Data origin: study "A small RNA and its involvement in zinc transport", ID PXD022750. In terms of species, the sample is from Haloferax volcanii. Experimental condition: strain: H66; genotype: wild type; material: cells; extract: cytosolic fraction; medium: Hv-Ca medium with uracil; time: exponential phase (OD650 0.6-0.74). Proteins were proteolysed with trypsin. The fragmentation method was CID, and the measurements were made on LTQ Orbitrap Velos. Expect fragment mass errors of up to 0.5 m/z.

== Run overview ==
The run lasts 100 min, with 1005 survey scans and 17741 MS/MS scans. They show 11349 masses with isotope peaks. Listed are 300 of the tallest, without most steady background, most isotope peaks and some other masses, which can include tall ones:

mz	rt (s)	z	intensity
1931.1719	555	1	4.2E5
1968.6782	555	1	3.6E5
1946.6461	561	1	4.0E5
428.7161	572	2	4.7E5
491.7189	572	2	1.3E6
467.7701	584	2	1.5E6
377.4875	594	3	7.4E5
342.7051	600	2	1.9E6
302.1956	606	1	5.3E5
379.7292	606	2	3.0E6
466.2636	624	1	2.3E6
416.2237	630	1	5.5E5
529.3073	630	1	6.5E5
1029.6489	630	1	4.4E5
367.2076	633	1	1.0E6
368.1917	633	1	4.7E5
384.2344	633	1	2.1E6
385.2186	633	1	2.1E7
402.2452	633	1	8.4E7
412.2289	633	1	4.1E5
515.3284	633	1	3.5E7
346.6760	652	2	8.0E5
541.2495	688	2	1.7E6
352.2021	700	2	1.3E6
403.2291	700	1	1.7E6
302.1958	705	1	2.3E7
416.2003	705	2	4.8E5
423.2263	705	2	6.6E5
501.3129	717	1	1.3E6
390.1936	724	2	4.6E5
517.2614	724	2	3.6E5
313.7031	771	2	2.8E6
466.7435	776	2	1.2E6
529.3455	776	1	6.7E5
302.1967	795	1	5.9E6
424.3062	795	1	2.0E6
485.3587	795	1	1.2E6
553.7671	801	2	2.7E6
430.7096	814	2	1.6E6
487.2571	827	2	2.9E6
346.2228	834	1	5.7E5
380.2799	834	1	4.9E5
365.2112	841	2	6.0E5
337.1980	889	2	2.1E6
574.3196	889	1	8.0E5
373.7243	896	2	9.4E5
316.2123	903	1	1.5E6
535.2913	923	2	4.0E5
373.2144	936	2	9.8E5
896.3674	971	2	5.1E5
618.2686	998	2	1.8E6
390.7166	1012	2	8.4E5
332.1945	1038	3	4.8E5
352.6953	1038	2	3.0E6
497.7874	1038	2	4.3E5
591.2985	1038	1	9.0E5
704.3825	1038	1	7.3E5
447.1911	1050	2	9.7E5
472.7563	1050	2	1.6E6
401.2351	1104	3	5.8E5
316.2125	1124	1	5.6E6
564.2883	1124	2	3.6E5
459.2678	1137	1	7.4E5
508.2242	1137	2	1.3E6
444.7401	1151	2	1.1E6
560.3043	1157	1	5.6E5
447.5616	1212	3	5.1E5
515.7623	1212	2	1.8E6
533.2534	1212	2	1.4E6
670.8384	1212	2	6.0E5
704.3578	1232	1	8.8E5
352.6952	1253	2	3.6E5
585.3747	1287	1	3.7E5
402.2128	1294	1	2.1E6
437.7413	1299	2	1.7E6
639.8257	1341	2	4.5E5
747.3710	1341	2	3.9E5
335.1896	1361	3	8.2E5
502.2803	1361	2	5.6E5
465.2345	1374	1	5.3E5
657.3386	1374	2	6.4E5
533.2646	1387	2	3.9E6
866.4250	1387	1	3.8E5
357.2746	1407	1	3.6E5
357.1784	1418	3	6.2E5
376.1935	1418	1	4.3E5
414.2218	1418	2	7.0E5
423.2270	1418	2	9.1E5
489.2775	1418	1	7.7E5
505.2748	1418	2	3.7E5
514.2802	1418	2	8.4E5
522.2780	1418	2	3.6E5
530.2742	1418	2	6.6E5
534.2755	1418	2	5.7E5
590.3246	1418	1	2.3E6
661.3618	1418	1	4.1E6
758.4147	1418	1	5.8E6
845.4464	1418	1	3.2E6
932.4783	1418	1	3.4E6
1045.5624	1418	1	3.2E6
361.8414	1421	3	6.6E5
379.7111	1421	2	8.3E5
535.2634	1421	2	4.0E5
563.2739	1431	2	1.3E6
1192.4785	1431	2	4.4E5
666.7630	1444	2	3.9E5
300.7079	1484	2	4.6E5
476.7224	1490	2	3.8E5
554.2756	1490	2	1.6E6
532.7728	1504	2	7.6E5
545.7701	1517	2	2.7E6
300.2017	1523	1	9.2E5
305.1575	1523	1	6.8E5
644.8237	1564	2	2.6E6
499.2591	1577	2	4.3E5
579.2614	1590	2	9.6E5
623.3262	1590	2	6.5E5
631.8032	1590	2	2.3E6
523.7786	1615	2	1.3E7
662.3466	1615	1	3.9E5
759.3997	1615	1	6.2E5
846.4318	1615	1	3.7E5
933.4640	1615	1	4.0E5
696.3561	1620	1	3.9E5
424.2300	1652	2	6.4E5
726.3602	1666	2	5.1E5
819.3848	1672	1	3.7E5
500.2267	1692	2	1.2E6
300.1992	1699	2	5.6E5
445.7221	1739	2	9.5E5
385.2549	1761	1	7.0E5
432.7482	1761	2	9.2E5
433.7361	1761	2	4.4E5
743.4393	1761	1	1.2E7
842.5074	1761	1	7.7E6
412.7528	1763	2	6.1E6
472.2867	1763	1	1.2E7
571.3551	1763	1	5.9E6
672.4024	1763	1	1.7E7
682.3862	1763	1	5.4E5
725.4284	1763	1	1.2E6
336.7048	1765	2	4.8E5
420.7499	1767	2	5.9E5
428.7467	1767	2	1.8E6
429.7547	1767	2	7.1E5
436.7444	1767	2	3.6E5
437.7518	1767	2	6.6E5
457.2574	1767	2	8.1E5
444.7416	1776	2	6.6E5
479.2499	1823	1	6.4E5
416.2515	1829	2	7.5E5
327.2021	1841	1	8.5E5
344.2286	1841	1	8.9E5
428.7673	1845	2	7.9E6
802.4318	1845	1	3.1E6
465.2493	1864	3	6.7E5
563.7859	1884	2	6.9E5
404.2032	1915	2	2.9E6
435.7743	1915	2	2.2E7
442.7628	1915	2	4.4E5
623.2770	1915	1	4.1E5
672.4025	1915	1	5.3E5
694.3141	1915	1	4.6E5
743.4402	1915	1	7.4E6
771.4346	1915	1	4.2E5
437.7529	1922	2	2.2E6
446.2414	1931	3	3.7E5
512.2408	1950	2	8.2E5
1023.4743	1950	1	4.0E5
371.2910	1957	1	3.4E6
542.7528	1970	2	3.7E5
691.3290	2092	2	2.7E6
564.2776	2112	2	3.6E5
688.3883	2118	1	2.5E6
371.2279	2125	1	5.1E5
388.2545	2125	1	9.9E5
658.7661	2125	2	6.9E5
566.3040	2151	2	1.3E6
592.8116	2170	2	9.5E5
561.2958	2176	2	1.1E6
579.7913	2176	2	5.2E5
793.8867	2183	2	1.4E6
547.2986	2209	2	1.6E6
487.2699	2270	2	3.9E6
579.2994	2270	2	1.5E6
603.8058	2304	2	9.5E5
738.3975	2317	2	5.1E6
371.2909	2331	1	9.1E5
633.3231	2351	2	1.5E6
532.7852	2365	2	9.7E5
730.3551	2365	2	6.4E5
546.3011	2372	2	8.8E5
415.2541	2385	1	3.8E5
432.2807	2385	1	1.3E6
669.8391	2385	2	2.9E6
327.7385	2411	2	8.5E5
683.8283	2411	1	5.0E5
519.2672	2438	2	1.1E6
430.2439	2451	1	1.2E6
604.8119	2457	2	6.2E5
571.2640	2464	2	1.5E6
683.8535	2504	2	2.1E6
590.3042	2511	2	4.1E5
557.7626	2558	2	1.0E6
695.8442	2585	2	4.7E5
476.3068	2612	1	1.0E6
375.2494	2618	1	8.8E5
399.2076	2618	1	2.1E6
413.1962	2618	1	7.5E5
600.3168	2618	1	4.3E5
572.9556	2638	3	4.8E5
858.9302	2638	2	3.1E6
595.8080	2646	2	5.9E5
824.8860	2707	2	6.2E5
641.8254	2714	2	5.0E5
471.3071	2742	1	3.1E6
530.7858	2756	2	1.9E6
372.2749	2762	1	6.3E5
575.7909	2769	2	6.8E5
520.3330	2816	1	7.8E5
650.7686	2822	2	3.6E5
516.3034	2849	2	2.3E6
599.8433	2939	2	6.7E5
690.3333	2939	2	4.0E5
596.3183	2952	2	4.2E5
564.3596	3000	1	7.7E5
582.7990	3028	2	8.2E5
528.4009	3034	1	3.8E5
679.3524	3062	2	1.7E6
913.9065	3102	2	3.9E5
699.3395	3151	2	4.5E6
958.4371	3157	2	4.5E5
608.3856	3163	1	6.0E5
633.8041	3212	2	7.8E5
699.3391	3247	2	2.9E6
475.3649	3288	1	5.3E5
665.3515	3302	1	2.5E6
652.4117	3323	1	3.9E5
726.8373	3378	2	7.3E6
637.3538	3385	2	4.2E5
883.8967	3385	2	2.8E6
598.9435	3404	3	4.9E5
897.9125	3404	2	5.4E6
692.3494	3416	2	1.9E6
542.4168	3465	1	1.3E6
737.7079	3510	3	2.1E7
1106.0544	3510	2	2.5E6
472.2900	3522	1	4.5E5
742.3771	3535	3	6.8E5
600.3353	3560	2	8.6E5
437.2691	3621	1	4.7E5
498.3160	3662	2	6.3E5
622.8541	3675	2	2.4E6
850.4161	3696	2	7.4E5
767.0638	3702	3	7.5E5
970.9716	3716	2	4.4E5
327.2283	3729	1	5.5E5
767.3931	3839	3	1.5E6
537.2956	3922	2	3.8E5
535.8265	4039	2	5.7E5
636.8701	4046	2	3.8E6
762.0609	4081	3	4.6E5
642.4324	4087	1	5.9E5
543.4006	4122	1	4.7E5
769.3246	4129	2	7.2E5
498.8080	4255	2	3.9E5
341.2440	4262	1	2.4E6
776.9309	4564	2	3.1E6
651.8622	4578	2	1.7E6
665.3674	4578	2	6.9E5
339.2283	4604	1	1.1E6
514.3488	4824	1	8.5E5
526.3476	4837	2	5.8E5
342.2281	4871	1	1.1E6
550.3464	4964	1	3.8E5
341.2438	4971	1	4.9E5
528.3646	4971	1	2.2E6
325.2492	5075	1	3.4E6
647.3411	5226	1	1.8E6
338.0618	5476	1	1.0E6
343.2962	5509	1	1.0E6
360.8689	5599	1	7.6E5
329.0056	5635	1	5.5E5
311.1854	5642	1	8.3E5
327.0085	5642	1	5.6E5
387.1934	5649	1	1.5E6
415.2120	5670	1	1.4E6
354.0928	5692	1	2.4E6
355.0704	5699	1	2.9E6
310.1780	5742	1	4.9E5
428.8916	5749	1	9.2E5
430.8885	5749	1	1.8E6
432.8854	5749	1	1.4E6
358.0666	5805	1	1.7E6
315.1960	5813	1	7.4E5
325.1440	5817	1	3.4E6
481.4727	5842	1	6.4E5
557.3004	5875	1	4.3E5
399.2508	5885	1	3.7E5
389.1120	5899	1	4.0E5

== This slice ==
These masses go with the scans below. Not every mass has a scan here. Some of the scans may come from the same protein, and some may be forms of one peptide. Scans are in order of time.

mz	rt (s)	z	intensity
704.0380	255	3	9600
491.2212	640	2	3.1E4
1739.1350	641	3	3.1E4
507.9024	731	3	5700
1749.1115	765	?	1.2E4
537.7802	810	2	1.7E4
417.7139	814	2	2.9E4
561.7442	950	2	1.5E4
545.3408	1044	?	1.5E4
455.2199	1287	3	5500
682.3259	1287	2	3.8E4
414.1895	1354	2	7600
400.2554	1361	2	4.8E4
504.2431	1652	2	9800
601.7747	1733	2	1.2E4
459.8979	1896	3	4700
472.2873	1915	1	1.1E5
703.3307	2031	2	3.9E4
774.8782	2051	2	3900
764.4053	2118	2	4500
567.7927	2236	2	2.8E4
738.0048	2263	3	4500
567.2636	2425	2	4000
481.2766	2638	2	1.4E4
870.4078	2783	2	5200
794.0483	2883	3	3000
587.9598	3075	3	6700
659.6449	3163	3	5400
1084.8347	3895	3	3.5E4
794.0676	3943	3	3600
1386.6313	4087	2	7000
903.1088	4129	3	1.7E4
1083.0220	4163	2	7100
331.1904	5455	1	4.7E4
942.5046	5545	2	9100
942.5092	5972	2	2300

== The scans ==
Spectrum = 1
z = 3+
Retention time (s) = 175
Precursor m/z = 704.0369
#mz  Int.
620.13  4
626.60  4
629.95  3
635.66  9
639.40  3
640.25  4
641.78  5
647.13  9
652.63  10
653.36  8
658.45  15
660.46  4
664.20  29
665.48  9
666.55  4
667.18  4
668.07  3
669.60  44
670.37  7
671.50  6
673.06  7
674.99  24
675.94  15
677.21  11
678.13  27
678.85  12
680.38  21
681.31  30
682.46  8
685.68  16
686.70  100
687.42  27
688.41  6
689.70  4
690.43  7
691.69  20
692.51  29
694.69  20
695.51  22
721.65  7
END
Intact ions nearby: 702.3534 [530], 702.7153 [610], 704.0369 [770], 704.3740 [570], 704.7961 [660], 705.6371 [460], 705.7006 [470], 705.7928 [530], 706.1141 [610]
Assignments: none made
Interpretation: no reliable match

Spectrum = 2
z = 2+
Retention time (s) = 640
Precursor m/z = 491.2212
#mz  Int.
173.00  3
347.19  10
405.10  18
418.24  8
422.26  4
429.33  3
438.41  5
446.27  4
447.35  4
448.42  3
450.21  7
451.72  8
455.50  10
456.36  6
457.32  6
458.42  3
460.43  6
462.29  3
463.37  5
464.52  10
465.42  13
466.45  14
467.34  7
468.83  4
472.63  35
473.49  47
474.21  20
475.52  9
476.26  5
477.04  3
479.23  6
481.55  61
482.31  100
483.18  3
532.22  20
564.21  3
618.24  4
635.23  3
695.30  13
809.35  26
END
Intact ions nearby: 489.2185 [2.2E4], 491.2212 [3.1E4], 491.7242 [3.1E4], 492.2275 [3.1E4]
Assignments: none made
Interpretation: unknown

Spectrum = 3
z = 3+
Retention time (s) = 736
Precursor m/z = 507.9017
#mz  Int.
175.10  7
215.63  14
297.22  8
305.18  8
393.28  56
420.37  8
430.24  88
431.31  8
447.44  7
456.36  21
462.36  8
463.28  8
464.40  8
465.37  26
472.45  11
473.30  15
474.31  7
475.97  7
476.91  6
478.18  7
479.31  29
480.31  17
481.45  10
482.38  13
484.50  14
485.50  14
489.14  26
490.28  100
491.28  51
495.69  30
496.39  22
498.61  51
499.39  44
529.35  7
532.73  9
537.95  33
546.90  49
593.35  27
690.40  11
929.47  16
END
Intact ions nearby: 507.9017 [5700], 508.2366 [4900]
Assignments:
m/z 175.10: y1 +R
m/z 430.24: y4 +PGT
m/z 215.63: y4^2+
m/z 593.35: y5 +Y
m/z 297.22: y5^2+
m/z 447.44: y8^2+ +DGQ
m/z 690.40: y12^2+
m/z 484.50: y13^3+ +A
m/z 929.47: b9
m/z 465.37: b9^2+
m/z 546.90: b10^2+ +Y
m/z 456.36: b9-H2O^2+
m/z 537.95: b10-H2O^2+
m/z 431.31: y4 13C
Interpretation: AAEKNDDGQYPGTR
Confidence: probable

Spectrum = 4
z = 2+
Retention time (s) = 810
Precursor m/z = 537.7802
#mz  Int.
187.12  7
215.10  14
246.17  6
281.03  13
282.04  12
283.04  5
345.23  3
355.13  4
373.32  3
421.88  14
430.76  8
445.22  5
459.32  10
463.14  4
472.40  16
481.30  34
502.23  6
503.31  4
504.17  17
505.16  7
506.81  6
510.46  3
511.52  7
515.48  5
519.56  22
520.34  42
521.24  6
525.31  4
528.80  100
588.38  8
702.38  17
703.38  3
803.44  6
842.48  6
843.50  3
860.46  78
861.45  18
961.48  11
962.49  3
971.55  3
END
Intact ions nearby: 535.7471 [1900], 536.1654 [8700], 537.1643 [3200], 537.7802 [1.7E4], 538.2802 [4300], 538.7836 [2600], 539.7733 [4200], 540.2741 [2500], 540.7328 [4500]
Assignments:
m/z 246.17: y2 +AR
m/z 459.32: y4 +NV
m/z 588.38: y5 +E
m/z 702.38: y6 +N
m/z 803.44: y7 +T
m/z 860.46: y8 +G
m/z 430.76: y8^2+
m/z 961.48: y9 +T
m/z 481.30: y9^2+
m/z 215.10: b2 +IT
m/z 373.32: b4 +GT
m/z 842.48: y8-H2O
m/z 421.88: y8-H2O^2+
m/z 472.40: y9-H2O^2+
m/z 355.13: b4-H2O
m/z 187.12: a2
m/z 528.80: precursor-H2O^2+
m/z 703.38: y6 13C
m/z 861.45: y8 13C
m/z 962.49: y9 13C
Interpretation: ITGTNENVAR
Confidence: confident

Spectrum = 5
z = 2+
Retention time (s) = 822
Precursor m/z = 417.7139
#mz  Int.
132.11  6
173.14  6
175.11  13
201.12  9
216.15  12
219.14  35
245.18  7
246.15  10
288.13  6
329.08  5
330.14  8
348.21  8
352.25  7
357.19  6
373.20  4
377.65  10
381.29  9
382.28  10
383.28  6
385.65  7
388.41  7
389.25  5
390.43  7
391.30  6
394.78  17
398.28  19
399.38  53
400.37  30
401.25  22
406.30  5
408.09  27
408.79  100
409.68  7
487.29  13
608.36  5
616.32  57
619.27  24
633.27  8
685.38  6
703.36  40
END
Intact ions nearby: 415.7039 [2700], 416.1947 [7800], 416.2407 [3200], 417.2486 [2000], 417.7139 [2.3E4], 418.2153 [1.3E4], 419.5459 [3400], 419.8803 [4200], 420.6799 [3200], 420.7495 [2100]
Assignments: none made
Interpretation: none found

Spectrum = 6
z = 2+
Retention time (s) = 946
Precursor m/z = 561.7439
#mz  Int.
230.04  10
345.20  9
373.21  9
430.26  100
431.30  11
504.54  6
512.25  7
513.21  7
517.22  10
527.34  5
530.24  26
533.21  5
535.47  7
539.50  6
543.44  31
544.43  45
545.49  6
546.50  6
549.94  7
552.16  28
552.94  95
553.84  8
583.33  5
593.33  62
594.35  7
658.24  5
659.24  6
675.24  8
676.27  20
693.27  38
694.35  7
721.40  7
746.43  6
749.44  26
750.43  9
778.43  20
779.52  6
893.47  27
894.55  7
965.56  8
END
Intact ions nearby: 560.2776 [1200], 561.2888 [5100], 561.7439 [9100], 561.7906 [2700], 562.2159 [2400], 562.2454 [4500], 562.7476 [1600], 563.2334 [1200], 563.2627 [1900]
Against scan 3, the neutral mass is about 399.21 Da lighter. The peaks in common include scan 3's y4 and y5. Moved by the same mass: scan 3's b9 to 530.24 (b5 here).
Assignments:
m/z 430.26: y4
m/z 593.33: y5 +Y
m/z 721.40: y6 +Q
m/z 778.43: y7 +G
m/z 893.47: y8 +D
m/z 230.04: b2 +ND
m/z 345.20: b3 +D
m/z 530.24: b5 +GQ
m/z 693.27: b6 +Y
m/z 512.25: b5-H2O
m/z 513.21: b5-NH3
m/z 675.24: b6-H2O
m/z 676.27: b6-NH3
m/z 552.94: precursor-H2O^2+
m/z 431.30: y4 13C
m/z 594.35: y5 13C
m/z 694.35: b6 13C
m/z 779.52: y7 13C
m/z 894.55: y8 13C
Interpretation: NDDGQYPGTR
Confidence: confident

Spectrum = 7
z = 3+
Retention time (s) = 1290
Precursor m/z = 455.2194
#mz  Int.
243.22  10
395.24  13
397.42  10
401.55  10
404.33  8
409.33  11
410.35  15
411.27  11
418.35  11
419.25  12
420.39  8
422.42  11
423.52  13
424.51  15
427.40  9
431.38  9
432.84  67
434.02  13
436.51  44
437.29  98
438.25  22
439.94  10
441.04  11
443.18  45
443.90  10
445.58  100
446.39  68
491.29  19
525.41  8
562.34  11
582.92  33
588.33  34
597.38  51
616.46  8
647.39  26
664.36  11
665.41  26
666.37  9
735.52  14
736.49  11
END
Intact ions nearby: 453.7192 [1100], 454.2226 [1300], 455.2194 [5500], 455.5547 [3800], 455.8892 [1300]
Assignments:
m/z 404.33: y4
m/z 491.29: y5 +S
m/z 562.34: y6 +A
m/z 410.35: y9^2+ +EGA
m/z 445.58: y10^2+ +A
m/z 597.38: y13^2+ +DST
m/z 437.29: b10^2+
Interpretation: AVDSTAEGAASSAAR
Confidence: probable

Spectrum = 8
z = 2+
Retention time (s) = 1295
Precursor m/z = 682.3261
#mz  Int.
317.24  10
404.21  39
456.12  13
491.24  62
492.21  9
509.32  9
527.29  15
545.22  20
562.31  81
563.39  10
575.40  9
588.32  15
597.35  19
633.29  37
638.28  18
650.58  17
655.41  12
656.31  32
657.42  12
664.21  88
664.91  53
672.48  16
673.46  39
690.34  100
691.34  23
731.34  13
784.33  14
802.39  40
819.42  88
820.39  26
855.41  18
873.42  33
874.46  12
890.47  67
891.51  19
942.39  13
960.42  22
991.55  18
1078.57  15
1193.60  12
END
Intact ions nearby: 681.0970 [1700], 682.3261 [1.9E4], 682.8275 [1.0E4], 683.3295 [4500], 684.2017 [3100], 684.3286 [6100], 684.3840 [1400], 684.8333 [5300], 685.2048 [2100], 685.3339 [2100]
Same neutral mass as scan 7, at another charge and at about the same time. Shared peaks include that scan's y4, y5, y6 and y13^2+.
Assignments:
m/z 317.24: y3 +AAR
m/z 404.21: y4 +S
m/z 491.24: y5 +S
m/z 562.31: y6 +A
m/z 633.29: y7 +A
m/z 690.34: y8 +G
m/z 819.42: y9 +E
m/z 890.47: y10 +A
m/z 991.55: y11 +T
m/z 1078.57: y12 +S
m/z 1193.60: y13 +D
m/z 597.35: y13^2+
m/z 545.22: b6
m/z 731.34: b8 +EG
m/z 802.39: b9 +A
m/z 873.42: b10 +A
m/z 960.42: b11 +S
m/z 588.32: y13-H2O^2+
m/z 456.12: b5-H2O
m/z 527.29: b6-H2O
m/z 656.31: b7-H2O
m/z 784.33: b9-H2O
m/z 855.41: b10-H2O
m/z 942.39: b11-H2O
m/z 673.46: precursor-H2O^2+
m/z 492.21: y5 13C
m/z 563.39: y6 13C
m/z 657.42: b7-H2O 13C
m/z 691.34: y8 13C
m/z 820.39: y9 13C
m/z 874.46: b10 13C
m/z 891.51: y10 13C
Interpretation: AVDSTAEGAASSAAR
Confidence: confident

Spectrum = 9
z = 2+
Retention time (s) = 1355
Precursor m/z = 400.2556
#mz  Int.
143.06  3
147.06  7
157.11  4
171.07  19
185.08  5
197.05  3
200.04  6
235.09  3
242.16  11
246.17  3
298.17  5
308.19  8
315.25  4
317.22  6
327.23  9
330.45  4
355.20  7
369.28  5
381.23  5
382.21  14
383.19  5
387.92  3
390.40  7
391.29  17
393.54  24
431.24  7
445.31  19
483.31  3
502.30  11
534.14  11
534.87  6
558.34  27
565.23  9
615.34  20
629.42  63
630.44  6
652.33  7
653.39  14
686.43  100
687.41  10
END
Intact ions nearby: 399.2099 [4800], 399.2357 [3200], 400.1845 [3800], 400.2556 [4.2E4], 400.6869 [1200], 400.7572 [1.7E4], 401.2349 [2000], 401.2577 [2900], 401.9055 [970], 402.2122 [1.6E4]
Assignments:
m/z 147.06: y1 +K
m/z 246.17: y2 +V
m/z 317.22: y3 +A
m/z 445.31: y4 +Q
m/z 558.34: y5 +I
m/z 629.42: y6 +A
m/z 315.25: y6^2+
m/z 686.43: y7 +G
m/z 171.07: b2 +IG
m/z 242.16: b3 +A
m/z 355.20: b4 +I
m/z 483.31: b5 +Q
m/z 653.39: b7 +AV
m/z 143.06: a2
m/z 327.23: a4
m/z 391.29: precursor-H2O^2+
m/z 630.44: y6 13C
m/z 687.41: y7 13C
Interpretation: IGAIQAVK
Confidence: confident

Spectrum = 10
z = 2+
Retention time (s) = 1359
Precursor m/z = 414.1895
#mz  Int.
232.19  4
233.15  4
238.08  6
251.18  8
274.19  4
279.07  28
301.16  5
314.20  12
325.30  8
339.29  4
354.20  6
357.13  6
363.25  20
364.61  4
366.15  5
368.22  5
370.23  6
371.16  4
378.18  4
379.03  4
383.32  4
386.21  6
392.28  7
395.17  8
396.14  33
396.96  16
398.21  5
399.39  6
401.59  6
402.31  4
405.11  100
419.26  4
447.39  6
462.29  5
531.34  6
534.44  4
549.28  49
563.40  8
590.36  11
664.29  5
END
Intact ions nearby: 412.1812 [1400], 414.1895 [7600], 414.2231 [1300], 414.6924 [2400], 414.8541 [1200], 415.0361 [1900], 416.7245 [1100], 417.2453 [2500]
Assignments:
m/z 232.19: y2 +GR
m/z 363.25: y3 +M
m/z 462.29: y4 +V
m/z 549.28: y5 +S
m/z 664.29: y6 +D
m/z 279.07: b2 +YD
m/z 366.15: b3 +S
m/z 531.34: y5-H2O
m/z 251.18: a2
m/z 405.11: precursor-H2O^2+
Interpretation: YDSVMGR
Confidence: confident

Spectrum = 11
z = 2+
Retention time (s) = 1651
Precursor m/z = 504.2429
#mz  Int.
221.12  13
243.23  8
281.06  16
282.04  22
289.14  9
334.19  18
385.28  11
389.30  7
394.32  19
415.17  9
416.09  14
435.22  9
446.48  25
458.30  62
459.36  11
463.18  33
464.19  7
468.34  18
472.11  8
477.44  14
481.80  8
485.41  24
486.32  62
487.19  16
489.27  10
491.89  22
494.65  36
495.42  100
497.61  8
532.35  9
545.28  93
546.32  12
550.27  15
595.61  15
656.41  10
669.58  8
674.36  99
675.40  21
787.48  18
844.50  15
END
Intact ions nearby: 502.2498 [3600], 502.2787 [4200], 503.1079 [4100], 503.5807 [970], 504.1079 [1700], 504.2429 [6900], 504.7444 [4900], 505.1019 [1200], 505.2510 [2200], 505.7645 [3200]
Assignments:
m/z 458.30: y4
m/z 545.28: y5 +S
m/z 674.36: y6 +E
m/z 787.48: y7 +I
m/z 394.32: y7^2+
m/z 844.50: y8 +G
m/z 221.12: b2 +YG
m/z 334.19: b3 +I
m/z 463.18: b4 +E
m/z 550.27: b5 +S
m/z 532.35: b5-H2O
m/z 435.22: a4
m/z 495.42: precursor-H2O^2+
m/z 459.36: y4 13C
m/z 464.19: b4 13C
m/z 546.32: y5 13C
m/z 675.40: y6 13C
Interpretation: YGIESPEGR
Confidence: confident

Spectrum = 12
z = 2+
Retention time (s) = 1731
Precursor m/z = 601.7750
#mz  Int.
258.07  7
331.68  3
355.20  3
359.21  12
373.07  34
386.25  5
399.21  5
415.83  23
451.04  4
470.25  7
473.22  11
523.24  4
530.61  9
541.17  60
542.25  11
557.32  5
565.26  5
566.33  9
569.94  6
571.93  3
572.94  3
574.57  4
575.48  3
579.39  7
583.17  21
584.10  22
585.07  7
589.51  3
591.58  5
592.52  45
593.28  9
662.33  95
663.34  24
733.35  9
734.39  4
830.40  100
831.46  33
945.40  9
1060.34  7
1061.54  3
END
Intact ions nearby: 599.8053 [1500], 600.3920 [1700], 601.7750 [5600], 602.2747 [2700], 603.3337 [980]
Assignments:
m/z 565.26: y5
m/z 662.33: y6 +P
m/z 331.68: y6^2+
m/z 733.35: y7 +A
m/z 830.40: y8 +P
m/z 415.83: y8^2+
m/z 945.40: y9 +D
m/z 473.22: y9^2+
m/z 1060.34: y10 +D
m/z 530.61: y10^2+
m/z 566.33: y11^2+ +A
m/z 258.07: b3 +AAD
m/z 373.07: b4 +D
m/z 470.25: b5 +P
m/z 541.17: b6 +A
m/z 557.32: y11-H2O^2+
m/z 355.20: b4-H2O
m/z 523.24: b6-H2O
m/z 592.52: precursor-H2O^2+
m/z 542.25: b6 13C
m/z 663.34: y6 13C
m/z 831.46: y8 13C
m/z 1061.54: y10 13C
Interpretation: AADDPAPGGFER
Confidence: confident

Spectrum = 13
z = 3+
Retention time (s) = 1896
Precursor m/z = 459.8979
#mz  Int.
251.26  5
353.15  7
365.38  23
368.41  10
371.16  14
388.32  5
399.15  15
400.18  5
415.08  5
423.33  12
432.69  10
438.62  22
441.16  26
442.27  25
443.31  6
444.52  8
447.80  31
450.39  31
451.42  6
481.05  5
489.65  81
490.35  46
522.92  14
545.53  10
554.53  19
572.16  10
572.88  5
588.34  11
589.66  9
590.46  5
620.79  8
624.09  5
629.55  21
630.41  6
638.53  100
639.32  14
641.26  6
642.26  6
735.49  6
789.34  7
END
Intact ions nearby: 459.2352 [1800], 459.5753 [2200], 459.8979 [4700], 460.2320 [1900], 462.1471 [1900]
Assignments:
m/z 399.15: b3 +RLE
m/z 642.26: b5 +EN
m/z 789.34: b6 +F
m/z 371.16: a3
m/z 490.35: y4 or y8^2+
m/z 400.18: b3 13C
Interpretation: RLEENFVEGER
Confidence: likely

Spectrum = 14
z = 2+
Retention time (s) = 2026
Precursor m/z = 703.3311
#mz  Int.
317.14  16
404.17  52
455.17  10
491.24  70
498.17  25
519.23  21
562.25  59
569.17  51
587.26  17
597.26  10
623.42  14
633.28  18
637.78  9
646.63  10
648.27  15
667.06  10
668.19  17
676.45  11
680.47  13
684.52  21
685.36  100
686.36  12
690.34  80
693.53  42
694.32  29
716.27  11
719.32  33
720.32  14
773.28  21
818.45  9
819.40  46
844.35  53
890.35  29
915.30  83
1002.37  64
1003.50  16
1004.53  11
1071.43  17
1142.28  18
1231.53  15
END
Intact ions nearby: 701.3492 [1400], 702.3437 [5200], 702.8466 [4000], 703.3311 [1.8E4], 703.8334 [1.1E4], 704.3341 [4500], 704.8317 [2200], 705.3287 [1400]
Relative to scan 8, the neutral mass is about 42.01 Da heavier. Shared peaks include that scan's y4, y5, y6, y7, y8, y9, y10 and y13^2+. Shifted by that mass: that scan's b6 to 587.26, b8 to 773.28, b9 to 844.35, b10 to 915.30, b11 to 1002.37.
Assignments:
m/z 317.14: y3 +AAR
m/z 404.17: y4 +S
m/z 491.24: y5 +S
m/z 562.25: y6 +A
m/z 633.28: y7 +A
m/z 690.34: y8 +G
m/z 819.40: y9 +E
m/z 890.35: y10 +A
m/z 597.26: y13^2+ +DST
m/z 587.26: b6
m/z 716.27: b7 +E
m/z 773.28: b8 +G
m/z 844.35: b9 +A
m/z 915.30: b10 +A
m/z 1002.37: b11 +S
m/z 1231.53: b14 +SAA
m/z 637.78: y14-H2O^2+
m/z 498.17: b5-H2O
m/z 569.17: b6-H2O
m/z 1071.43: b12-H2O
m/z 1003.50: b11 13C
Interpretation: (ac)-AVDSTAEGAASSAAR
Confidence: confident

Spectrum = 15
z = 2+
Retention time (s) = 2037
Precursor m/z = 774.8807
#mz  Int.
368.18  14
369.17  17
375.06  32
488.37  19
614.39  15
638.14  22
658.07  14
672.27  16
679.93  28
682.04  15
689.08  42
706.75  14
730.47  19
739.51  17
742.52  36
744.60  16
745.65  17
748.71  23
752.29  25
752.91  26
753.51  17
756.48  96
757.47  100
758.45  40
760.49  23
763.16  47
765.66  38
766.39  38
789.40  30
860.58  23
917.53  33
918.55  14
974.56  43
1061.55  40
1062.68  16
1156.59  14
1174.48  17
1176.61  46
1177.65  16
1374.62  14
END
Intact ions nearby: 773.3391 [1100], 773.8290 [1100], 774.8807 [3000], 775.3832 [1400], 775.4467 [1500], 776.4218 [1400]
Assignments:
m/z 375.06: y3 +TVR
m/z 789.40: y7
m/z 860.58: y8 +A
m/z 917.53: y9 +G
m/z 974.56: y10 +G
m/z 1061.55: y11 +S
m/z 1176.61: y12 +D
m/z 689.08: y14^2+ +TV
m/z 760.49: b9
m/z 1174.48: b13
m/z 1374.62: b15 +TV
m/z 679.93: y14-H2O^2+
m/z 614.39: b7-H2O
m/z 1156.59: b13-H2O
m/z 488.37: y4 or b5
m/z 765.66: precursor-H2O^2+
m/z 918.55: y9 13C
m/z 1062.68: y11 13C
m/z 1177.65: y12 13C
Interpretation: TATVDSGGADDAITVR
Confidence: confident

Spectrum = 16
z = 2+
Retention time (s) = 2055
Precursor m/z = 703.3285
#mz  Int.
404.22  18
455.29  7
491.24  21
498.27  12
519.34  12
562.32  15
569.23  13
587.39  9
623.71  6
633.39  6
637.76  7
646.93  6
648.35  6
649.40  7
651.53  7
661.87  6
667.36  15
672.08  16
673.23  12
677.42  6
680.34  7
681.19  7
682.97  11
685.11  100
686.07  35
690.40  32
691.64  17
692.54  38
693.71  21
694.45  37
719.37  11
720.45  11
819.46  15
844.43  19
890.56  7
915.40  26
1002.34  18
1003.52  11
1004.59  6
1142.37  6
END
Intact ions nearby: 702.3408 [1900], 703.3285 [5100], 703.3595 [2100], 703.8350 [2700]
Same precursor as scan 14 and at about the same time. Shared peaks include that scan's b11, y4, y5, y6, y7, y8, y9 and y10.
Assignments:
m/z 404.22: y4
m/z 491.24: y5 +S
m/z 562.32: y6 +A
m/z 633.39: y7 +A
m/z 690.40: y8 +G
m/z 819.46: y9 +E
m/z 890.56: y10 +A
m/z 646.93: y14^2+
m/z 587.39: b6
m/z 844.43: b9 +EGA
m/z 915.40: b10 +A
m/z 1002.34: b11 +S
m/z 498.27: b5-H2O
m/z 569.23: b6-H2O
m/z 694.45: precursor-H2O^2+
m/z 1003.52: b11 13C
Interpretation: (ac)-AVDSTAEGAASSAAR
Confidence: confident

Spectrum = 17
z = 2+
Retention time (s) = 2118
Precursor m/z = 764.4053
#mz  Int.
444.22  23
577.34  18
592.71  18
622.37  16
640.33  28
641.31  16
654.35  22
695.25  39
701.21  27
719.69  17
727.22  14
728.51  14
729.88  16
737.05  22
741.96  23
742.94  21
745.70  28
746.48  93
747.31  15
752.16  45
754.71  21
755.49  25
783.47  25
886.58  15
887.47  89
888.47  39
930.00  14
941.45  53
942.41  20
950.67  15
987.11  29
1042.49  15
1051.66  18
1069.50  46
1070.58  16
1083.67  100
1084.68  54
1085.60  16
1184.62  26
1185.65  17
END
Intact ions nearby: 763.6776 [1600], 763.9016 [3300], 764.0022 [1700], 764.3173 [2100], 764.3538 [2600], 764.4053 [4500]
Assignments:
m/z 577.34: y5
m/z 887.47: y9
m/z 1083.67: y11 +PV
m/z 1184.62: y12 +T
m/z 728.51: y15^2+ +SAI
m/z 444.22: b5
m/z 640.33: b7 +PV
m/z 950.67: b11
m/z 622.37: b7-H2O
m/z 888.47: y9 13C
m/z 1084.68: y11 13C
m/z 1185.65: y12 13C
Interpretation: ASAITPVPGGVGPM(ox)TR at M+1
Confidence: probable

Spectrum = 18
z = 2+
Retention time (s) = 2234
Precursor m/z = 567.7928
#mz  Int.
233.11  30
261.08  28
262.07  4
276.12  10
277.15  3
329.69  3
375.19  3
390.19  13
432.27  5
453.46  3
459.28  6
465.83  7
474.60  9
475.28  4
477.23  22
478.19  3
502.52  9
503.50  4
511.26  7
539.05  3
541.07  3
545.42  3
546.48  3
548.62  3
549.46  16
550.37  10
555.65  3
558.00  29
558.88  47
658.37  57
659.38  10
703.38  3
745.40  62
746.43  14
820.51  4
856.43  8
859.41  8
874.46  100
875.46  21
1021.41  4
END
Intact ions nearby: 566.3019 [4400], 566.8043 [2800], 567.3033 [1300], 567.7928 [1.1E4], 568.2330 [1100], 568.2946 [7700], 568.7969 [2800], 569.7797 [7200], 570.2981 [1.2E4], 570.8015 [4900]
Assignments:
m/z 276.12: y2 +TR
m/z 375.19: y3 +V
m/z 432.27: y4 +G
m/z 658.37: y6 +PE
m/z 329.69: y6^2+
m/z 745.40: y7 +S
m/z 874.46: y8 +E
m/z 1021.41: y9 +F
m/z 511.26: y9^2+
m/z 261.08: b2 +LF
m/z 390.19: b3 +E
m/z 477.23: b4 +S
m/z 703.38: b6 +PE
m/z 859.41: b8 +GV
m/z 856.43: y8-H2O
m/z 459.28: b4-H2O
m/z 233.11: a2
m/z 558.88: precursor-H2O^2+
m/z 478.19: b4 13C
m/z 659.38: y6 13C
m/z 746.43: y7 13C
m/z 875.46: y8 13C
Interpretation: LFESPEGVTR
Confidence: confident

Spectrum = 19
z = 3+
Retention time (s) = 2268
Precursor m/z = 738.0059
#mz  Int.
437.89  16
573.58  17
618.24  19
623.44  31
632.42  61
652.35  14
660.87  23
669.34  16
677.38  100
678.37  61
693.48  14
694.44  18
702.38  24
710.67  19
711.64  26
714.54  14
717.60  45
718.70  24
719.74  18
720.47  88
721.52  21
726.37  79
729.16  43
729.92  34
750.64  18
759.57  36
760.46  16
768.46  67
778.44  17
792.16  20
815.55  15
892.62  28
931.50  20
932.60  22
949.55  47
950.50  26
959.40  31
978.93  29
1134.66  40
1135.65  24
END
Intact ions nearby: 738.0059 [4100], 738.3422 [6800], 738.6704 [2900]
Assignments:
m/z 677.38: y6
m/z 778.44: y7 +T
m/z 892.62: y8 +N
m/z 949.55: y9 +G
m/z 693.48: b7
m/z 632.42: b13^2+
m/z 660.87: b14^2+ +G
m/z 768.46: b16^2+ +NT
m/z 931.50: y9-H2O
m/z 815.55: y16-H2O^2+
m/z 623.44: b13-H2O^2+
m/z 759.57: b16-H2O^2+
m/z 950.50: y9 13C
Interpretation: THN(deam)GGPQVDEGGLGNTPSGNFR
Confidence: likely
Other candidates: THNGGPQ(deam)VDEGGLGNTPSGNFR - unlikely

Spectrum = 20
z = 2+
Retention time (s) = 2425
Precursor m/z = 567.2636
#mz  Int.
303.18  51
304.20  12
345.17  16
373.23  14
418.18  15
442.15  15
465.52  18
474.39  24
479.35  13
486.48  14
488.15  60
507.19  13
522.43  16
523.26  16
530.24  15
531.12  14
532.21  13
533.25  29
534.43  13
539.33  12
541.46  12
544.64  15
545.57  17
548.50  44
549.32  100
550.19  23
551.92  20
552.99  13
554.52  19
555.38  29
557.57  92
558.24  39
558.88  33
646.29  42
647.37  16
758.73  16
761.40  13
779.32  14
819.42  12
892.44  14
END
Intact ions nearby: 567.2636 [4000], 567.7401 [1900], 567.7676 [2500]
Assignments:
m/z 303.18: y2 +KR
m/z 418.18: y3 +D
m/z 533.25: y4 +D
m/z 646.29: y5 +L
m/z 761.40: y6 +D
m/z 373.23: b4
m/z 488.15: b5 +D
m/z 345.17: a4
m/z 558.24: precursor-H2O^2+
m/z 534.43: y4 13C
m/z 647.37: y5 13C
Interpretation: (pyro)-QGGFDLDDKR
Confidence: confident

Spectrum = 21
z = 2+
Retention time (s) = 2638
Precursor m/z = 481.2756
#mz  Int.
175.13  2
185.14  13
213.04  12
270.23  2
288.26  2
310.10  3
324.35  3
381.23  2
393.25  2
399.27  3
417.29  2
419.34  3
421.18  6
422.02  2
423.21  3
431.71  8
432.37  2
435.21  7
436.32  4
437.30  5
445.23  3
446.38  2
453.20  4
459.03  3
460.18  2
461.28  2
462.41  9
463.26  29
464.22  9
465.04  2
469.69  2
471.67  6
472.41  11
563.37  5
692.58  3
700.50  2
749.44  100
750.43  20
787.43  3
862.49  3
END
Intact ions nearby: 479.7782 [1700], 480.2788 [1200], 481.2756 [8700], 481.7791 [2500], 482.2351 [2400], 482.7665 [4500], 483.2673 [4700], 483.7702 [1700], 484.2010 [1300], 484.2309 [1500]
Assignments:
m/z 175.13: y1 +R
m/z 288.26: y2 +I
m/z 435.21: y3 +F
m/z 563.37: y4 +Q
m/z 749.44: y6 +GE
m/z 862.49: y7 +I
m/z 431.71: y7^2+
m/z 213.04: b2 +VI
m/z 399.27: b4 +GE
m/z 787.43: b7 +QFI
m/z 417.29: y3-H2O
m/z 381.23: b4-H2O
m/z 185.14: a2
m/z 472.41: precursor-H2O^2+
m/z 750.43: y6 13C
Interpretation: VIGEQFIR
Confidence: confident

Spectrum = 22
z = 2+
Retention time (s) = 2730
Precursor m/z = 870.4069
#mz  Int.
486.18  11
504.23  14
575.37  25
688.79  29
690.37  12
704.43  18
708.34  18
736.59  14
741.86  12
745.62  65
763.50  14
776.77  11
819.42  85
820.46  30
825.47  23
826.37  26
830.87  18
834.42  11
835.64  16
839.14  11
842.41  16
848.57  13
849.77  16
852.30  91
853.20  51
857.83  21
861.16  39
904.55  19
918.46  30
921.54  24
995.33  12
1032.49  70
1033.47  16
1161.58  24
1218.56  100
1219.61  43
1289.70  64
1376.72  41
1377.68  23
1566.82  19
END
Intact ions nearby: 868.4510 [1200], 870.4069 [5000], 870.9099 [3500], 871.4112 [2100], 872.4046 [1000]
Assignments:
m/z 575.37: y5
m/z 704.43: y6 +E
m/z 819.42: y7 +D
m/z 918.46: y8 +V
m/z 1032.49: y9 +N
m/z 1161.58: y10 +E
m/z 1218.56: y11 +G
m/z 1289.70: y12 +A
m/z 1376.72: y13 +S
m/z 688.79: y13^2+
m/z 745.62: y14^2+ +L
m/z 708.34: b7
m/z 921.54: b9 +NV
m/z 736.59: y14-H2O^2+
m/z 504.23: b5-H2O
m/z 690.37: b7-H2O
m/z 861.16: precursor-H2O^2+
m/z 820.46: y7 13C
m/z 1033.47: y9 13C
m/z 1219.61: y11 13C
m/z 1377.68: y13 13C
Interpretation: SYLSAGENVDESDVVR
Confidence: confident

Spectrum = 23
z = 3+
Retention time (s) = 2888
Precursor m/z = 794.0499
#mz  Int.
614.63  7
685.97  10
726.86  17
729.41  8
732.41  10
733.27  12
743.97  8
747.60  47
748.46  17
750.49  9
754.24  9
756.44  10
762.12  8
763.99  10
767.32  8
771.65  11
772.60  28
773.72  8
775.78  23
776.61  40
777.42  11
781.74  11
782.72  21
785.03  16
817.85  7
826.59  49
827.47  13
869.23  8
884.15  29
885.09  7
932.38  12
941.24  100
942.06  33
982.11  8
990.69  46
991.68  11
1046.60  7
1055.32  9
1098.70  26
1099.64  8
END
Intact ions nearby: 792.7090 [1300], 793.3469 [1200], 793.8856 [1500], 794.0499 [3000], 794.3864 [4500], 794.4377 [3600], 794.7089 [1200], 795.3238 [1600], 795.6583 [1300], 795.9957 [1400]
Assignments:
m/z 747.60: y15^2+
m/z 826.59: y17^2+ +GT
m/z 884.15: y18^2+ +D
m/z 941.24: y19^2+ +N
m/z 990.69: y20^2+ +V
m/z 1098.70: y22^2+ +SE
m/z 729.41: b7
m/z 1055.32: y21^2+ or b11
Interpretation: LASEVNDGTPAVDALADHGVDTGR
Confidence: probable

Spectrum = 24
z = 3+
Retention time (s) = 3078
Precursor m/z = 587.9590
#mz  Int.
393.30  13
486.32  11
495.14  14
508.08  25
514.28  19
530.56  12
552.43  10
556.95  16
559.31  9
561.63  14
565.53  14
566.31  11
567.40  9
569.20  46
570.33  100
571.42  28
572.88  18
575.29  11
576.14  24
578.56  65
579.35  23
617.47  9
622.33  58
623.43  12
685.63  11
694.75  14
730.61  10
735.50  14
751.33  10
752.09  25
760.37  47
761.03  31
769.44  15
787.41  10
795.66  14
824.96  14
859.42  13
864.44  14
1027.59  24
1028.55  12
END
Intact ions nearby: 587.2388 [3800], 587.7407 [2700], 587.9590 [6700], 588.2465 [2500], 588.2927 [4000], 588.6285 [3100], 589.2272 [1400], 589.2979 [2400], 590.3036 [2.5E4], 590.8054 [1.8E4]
Assignments:
m/z 393.30: y3 +AFR
m/z 622.33: y5 +ND
m/z 735.50: y6 +I
m/z 864.44: y7 +E
m/z 760.37: y13^2+
m/z 824.96: y14^2+ +E
m/z 486.32: b4
m/z 769.44: b7 +PSV
m/z 1027.59: b9 +EE
m/z 514.28: b9^2+
m/z 685.63: b12^2+ +IND
m/z 623.43: y5 13C
m/z 1028.55: b9 13C
Interpretation: LEDKPSVEEINDAFR
Confidence: confident

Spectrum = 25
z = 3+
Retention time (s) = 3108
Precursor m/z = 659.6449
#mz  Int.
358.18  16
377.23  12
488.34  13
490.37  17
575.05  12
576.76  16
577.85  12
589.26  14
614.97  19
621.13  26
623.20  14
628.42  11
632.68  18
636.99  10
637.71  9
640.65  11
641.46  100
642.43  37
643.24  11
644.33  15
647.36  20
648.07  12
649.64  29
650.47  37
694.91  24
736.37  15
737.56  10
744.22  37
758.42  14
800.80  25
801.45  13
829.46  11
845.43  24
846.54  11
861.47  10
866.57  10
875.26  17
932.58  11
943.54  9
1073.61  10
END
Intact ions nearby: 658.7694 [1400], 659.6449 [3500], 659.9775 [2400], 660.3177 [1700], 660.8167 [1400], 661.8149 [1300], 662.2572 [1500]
Assignments:
m/z 377.23: y3 +TTR
m/z 490.37: y4 +L
m/z 589.26: y5 +V
m/z 736.37: y6 +F
m/z 575.05: y10^2+
m/z 632.68: y11^2+ +D
m/z 829.46: b7
m/z 621.13: b11^2+
m/z 694.91: b12^2+ +F
m/z 744.22: b13^2+ +V
m/z 800.80: b14^2+ +L
Interpretation: ERPDTDDPDAEFVLTTR
Confidence: probable

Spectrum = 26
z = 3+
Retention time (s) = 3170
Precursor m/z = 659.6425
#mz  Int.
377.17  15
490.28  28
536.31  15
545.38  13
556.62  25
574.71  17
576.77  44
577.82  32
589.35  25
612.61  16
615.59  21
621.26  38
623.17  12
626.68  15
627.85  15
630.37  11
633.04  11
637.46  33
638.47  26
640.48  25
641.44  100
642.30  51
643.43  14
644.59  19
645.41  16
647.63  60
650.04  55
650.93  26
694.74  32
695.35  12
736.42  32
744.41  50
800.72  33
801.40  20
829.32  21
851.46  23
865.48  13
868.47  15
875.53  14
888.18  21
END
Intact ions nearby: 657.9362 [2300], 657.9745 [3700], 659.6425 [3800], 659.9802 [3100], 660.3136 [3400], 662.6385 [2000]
Same precursor as scan 25. Recurring here: scan 25's b12^2+, b13^2+, b14^2+, y3, y4, y5, y6 and y10^2+.
Assignments:
m/z 377.17: y3 +TTR
m/z 490.28: y4 +L
m/z 589.35: y5 +V
m/z 736.42: y6 +F
m/z 865.48: y7 +E
m/z 574.71: y10^2+ +PDA
m/z 829.32: b7
m/z 556.62: b10^2+ +PDA
m/z 621.26: b11^2+ +E
m/z 694.74: b12^2+ +F
m/z 744.41: b13^2+ +V
m/z 800.72: b14^2+ +L
m/z 851.46: b15^2+ +T
Interpretation: ERPDTDDPDAEFVLTTR
Confidence: probable

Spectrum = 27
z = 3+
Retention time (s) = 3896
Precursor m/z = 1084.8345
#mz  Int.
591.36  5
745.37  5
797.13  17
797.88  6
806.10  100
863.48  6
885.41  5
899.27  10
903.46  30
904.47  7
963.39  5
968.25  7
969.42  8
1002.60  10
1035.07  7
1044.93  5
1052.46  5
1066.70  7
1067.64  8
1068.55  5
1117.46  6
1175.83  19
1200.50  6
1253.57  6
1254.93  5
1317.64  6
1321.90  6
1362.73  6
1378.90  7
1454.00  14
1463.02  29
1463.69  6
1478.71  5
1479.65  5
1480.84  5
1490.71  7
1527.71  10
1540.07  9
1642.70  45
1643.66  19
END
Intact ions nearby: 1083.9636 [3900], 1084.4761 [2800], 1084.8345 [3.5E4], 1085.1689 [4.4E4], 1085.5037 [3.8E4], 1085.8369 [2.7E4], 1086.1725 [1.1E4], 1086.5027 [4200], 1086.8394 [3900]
Assignments:
m/z 745.37: y7
m/z 903.46: y9 +GT
m/z 1002.60: y10 +V
m/z 1317.64: y13 +DSI
m/z 806.10: y16^2+ +PPV
m/z 863.48: y17^2+ +D
m/z 899.27: y18^2+ +A
m/z 1035.07: y21^2+ +SGQ
m/z 1321.90: y27^2+
m/z 1378.90: y28^2+ +N
m/z 1463.02: y30^2+ +PA
m/z 1527.71: b17
m/z 1642.70: b18 +D
m/z 1175.83: b25^2+
m/z 1540.07: b33^2+
m/z 885.41: y9-H2O
m/z 1052.46: b12-NH3
m/z 1253.57: b14-H2O
m/z 797.13: b9 or y16-H2O^2+
m/z 1454.00: y30-H2O^2+ or y30-NH3^2+
m/z 904.47: y9 13C
m/z 1643.66: b18 13C
Interpretation: DGGVPANADSQGDSGQADPPVDSIVGTADDGIVR
Confidence: probable

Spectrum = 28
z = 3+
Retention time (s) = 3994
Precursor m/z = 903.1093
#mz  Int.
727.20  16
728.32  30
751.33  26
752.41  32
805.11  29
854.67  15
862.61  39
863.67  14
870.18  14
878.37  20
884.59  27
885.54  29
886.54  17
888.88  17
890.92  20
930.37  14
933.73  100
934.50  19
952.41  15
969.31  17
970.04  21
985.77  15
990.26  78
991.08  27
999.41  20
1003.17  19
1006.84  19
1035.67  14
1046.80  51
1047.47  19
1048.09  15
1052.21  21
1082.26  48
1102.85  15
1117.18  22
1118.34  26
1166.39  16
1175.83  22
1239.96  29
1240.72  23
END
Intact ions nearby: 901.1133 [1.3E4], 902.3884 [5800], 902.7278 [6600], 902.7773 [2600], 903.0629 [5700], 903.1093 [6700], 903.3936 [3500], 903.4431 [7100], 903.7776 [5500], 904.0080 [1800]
Assignments: none made
Interpretation: no confident match

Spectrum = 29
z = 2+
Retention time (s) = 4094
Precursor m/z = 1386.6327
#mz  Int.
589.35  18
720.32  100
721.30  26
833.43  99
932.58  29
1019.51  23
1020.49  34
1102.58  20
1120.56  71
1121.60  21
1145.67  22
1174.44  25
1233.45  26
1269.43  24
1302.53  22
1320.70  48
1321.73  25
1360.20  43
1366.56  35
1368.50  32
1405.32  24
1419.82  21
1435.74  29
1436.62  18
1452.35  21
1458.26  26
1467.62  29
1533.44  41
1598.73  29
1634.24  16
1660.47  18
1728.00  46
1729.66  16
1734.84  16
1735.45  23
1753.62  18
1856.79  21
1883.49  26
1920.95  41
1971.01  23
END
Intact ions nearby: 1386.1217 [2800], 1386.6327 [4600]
Assignments:
m/z 720.32: y7
m/z 833.43: y8 +I
m/z 932.58: y9 +V
m/z 1019.51: y10 +S
m/z 1120.56: y11 +T
m/z 1320.70: y13 +SL
m/z 1435.74: y14 +D
m/z 1598.73: y15 +Y
m/z 1728.00: y16 +E
m/z 1856.79: y17 +E
m/z 1971.01: y18 +N
m/z 1102.58: y11-H2O
m/z 1734.84: b15-H2O
m/z 721.30: y7 13C
m/z 1121.60: y11 13C
m/z 1321.73: y13 13C
m/z 1436.62: y14 13C
Interpretation: SLNEVEENEEYDSLTSVISTGEGNR at M+1
Confidence: likely
Other candidates: SLN(deam)EVEENEEYDSLTSVISTGEGNR - unlikely; SLNEVEEN(deam)EEYDSLTSVISTGEGNR - unlikely

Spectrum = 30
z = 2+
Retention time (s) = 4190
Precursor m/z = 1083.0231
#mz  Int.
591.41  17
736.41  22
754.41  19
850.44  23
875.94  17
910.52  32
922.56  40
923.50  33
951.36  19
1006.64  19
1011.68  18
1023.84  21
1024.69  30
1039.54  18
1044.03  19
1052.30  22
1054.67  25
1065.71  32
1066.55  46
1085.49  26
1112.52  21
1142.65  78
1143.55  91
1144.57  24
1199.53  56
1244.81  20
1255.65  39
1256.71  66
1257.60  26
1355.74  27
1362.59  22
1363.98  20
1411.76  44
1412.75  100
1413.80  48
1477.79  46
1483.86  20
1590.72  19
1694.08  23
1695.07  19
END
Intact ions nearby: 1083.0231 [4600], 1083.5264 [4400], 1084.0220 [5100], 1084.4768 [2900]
Assignments:
m/z 591.41: y5
m/z 922.56: y8 +TDD
m/z 1085.49: y9 +Y
m/z 1142.65: y10 +G
m/z 1255.65: y11 +L
m/z 1411.76: y13 +GV
m/z 754.41: b9
m/z 910.52: b11 +GV
m/z 736.41: b9-H2O
Interpretation: AAADSGPLAGVLGYTDDEVTSR
Confidence: probable

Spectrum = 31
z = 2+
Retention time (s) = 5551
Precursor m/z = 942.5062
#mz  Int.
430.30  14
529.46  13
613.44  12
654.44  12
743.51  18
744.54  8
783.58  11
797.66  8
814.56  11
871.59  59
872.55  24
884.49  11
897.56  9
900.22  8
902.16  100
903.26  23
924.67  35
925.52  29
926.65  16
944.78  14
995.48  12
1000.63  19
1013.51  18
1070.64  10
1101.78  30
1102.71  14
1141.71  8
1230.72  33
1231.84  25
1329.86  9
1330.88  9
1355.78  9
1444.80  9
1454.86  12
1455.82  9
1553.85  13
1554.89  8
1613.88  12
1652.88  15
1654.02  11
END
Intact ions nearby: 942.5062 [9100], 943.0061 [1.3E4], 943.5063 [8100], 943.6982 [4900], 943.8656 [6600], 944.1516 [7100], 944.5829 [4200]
Assignments:
m/z 430.30: y4
m/z 529.46: y5 +V
m/z 743.51: y7 +DV
m/z 814.56: y8 +A
m/z 871.59: y9 +G
m/z 1000.63: y10 +E
m/z 1101.78: y11 +T
m/z 1230.72: y12 +E
m/z 1329.86: y13 +V
m/z 1444.80: y14 +D
m/z 654.44: b7
m/z 783.58: b8 +E
m/z 884.49: b9 +T
m/z 1013.51: b10 +E
m/z 1070.64: b11 +G
m/z 1141.71: b12 +A
m/z 1355.78: b14 +DV
m/z 1454.86: b15 +V
m/z 1553.85: b16 +V
m/z 1652.88: b17 +V
m/z 995.48: b10-H2O
m/z 744.54: y7 13C
m/z 872.55: y9 13C
m/z 1102.71: y11 13C
m/z 1231.84: y12 13C
m/z 1330.88: y13 13C
m/z 1455.82: b15 13C
m/z 1554.89: b16 13C
m/z 1654.02: b17 13C
Interpretation: LLAAADVETEGADVVVVGR
Confidence: confident

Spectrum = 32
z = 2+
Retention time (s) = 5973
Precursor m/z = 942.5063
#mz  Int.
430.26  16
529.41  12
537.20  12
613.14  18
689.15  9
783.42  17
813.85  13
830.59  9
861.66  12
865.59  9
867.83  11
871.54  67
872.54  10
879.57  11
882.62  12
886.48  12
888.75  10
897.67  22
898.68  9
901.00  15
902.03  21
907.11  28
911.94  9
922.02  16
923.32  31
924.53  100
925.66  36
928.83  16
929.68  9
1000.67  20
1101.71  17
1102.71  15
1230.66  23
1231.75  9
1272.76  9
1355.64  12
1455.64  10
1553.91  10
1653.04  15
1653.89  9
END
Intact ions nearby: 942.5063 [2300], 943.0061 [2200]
The same precursor as scan 31, but 7 min later. Shared peaks include scan 31's b16, b17, y4, y5, y9, y10, y11 and y12.
Assignments:
m/z 430.26: y4
m/z 529.41: y5 +V
m/z 871.54: y9
m/z 1000.67: y10 +E
m/z 1101.71: y11 +T
m/z 1230.66: y12 +E
m/z 783.42: b8
m/z 1355.64: b14
m/z 1553.91: b16 +VV
m/z 1653.04: b17 +V
m/z 537.20: b6-H2O
m/z 872.54: y9 13C
m/z 1231.75: y12 13C
m/z 1653.89: b17 13C
Interpretation: LLAAADVETEGADVVVVGR
Confidence: probable

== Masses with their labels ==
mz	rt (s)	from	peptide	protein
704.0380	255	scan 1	unknown	-
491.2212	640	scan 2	unknown	-
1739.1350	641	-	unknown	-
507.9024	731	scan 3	AAEKNDDGQYPGTR	moaC
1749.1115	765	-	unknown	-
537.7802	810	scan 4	ITGTNENVAR	guaA
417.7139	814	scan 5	unknown	-
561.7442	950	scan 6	NDDGQYPGTR	moaC
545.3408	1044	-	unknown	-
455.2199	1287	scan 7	AVDSTAEGAASSAAR	cbaD
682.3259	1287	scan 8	AVDSTAEGAASSAAR	cbaD
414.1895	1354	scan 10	YDSVMGR	glyceraldehyde-3-phosphate dehydrogenase (NAD(P)(+)) (phosphorylating) (A0A384LEV9)
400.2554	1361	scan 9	IGAIQAVK	moaC
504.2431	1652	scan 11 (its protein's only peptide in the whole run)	YGIESPEGR	DUF3100 domain-containing protein (A0A8T5CZN6) (rests on one peptide)
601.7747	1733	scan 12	AADDPAPGGFER	trpE
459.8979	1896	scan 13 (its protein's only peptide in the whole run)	RLEENFVEGER (uncertain)	Uncharacterized protein (A0A8T5CQZ6), if the peptide is right (rests on one peptide)
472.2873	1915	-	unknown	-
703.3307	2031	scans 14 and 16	(ac)-AVDSTAEGAASSAAR	cbaD
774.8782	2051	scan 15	TATVDSGGADDAITVR	trpE
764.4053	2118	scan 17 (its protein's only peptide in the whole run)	ASAITPVPGGVGPM(ox)TR at M+1	folD (rests on one peptide)
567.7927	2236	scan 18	LFESPEGVTR	Prepilin peptidase (A0A847TNZ6)
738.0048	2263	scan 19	THN(deam)GGPQVDEGGLGNTPSGNFR (site uncertain)	Uncharacterized protein (A0A8T5CX58)
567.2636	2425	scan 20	(pyro)-QGGFDLDDKR	cas7
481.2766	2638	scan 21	VIGEQFIR	guaA
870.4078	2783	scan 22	SYLSAGENVDESDVVR	glyceraldehyde-3-phosphate dehydrogenase (NAD(P)(+)) (phosphorylating) (A0A384LEV9)
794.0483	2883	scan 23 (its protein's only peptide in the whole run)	LASEVNDGTPAVDALADHGVDTGR	DUF7119 domain-containing protein (A0A8T5CFI5) (rests on one peptide)
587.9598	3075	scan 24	LEDKPSVEEINDAFR	glyceraldehyde-3-phosphate dehydrogenase (NAD(P)(+)) (phosphorylating) (A0A384LEV9)
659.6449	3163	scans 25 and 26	ERPDTDDPDAEFVLTTR	trpE
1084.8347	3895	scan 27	DGGVPANADSQGDSGQADPPVDSIVGTADDGIVR	cbaD
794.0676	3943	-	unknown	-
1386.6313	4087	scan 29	SLNEVEENEEYDSLTSVISTGEGNR at M+1 (uncertain)	cas7
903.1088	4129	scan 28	unknown	-
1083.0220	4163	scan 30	AAADSGPLAGVLGYTDDEVTSR	glyceraldehyde-3-phosphate dehydrogenase (NAD(P)(+)) (phosphorylating) (A0A384LEV9)
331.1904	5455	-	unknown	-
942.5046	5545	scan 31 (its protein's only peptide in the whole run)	LLAAADVETEGADVVVVGR	folD (rests on one peptide)
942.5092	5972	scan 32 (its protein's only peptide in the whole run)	LLAAADVETEGADVVVVGR	folD (rests on one peptide)

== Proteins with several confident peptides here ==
- Scans 3, 6 and 9: 3 peptides of Probable cyclic pyranopterin monophosphate synthase (moaC, A0A384KP44). These scans cover residues 77-84 and 147-160 of its 175 residues.
- Scans 4 and 21: 2 peptides of GMP synthase [glutamine-hydrolyzing] subunit B (guaA, A0A558GBI9). These scans cover residues 102-109 and 280-289 of its 305 residues.
- Scans 7, 8, 14, 16 and 27: 2 peptides of Ba3-type terminal oxidase subunit CbaD (cbaD, D4GV37). These scans cover residues 2-16 and 20-53 of its 97 residues.
- Scans 10, 22, 24 and 30: 4 peptides of glyceraldehyde-3-phosphate dehydrogenase (NAD(P)(+)) (phosphorylating) (C498_16269, A0A384LEV9). These scans cover residues 5-20, 63-69 and 263-299 of its 350 residues.
- Scans 12, 15, 25 and 26: 3 peptides of Anthranilate synthase component 1 (trpE, P33975). These scans cover residues 167-183, 228-239 and 468-483 of its 524 residues.
- Scans 17, 31 and 32: 2 peptides of Bifunctional protein FolD (folD, A0A558GBZ2). These scans cover residues 147-165 and 260-275 of its 297 residues.
- Scans 20 and 29: 2 peptides of CRISPR-associated protein Cas7 (cas7, D4GQN6). These scans cover residues 150-184 of its 340 residues.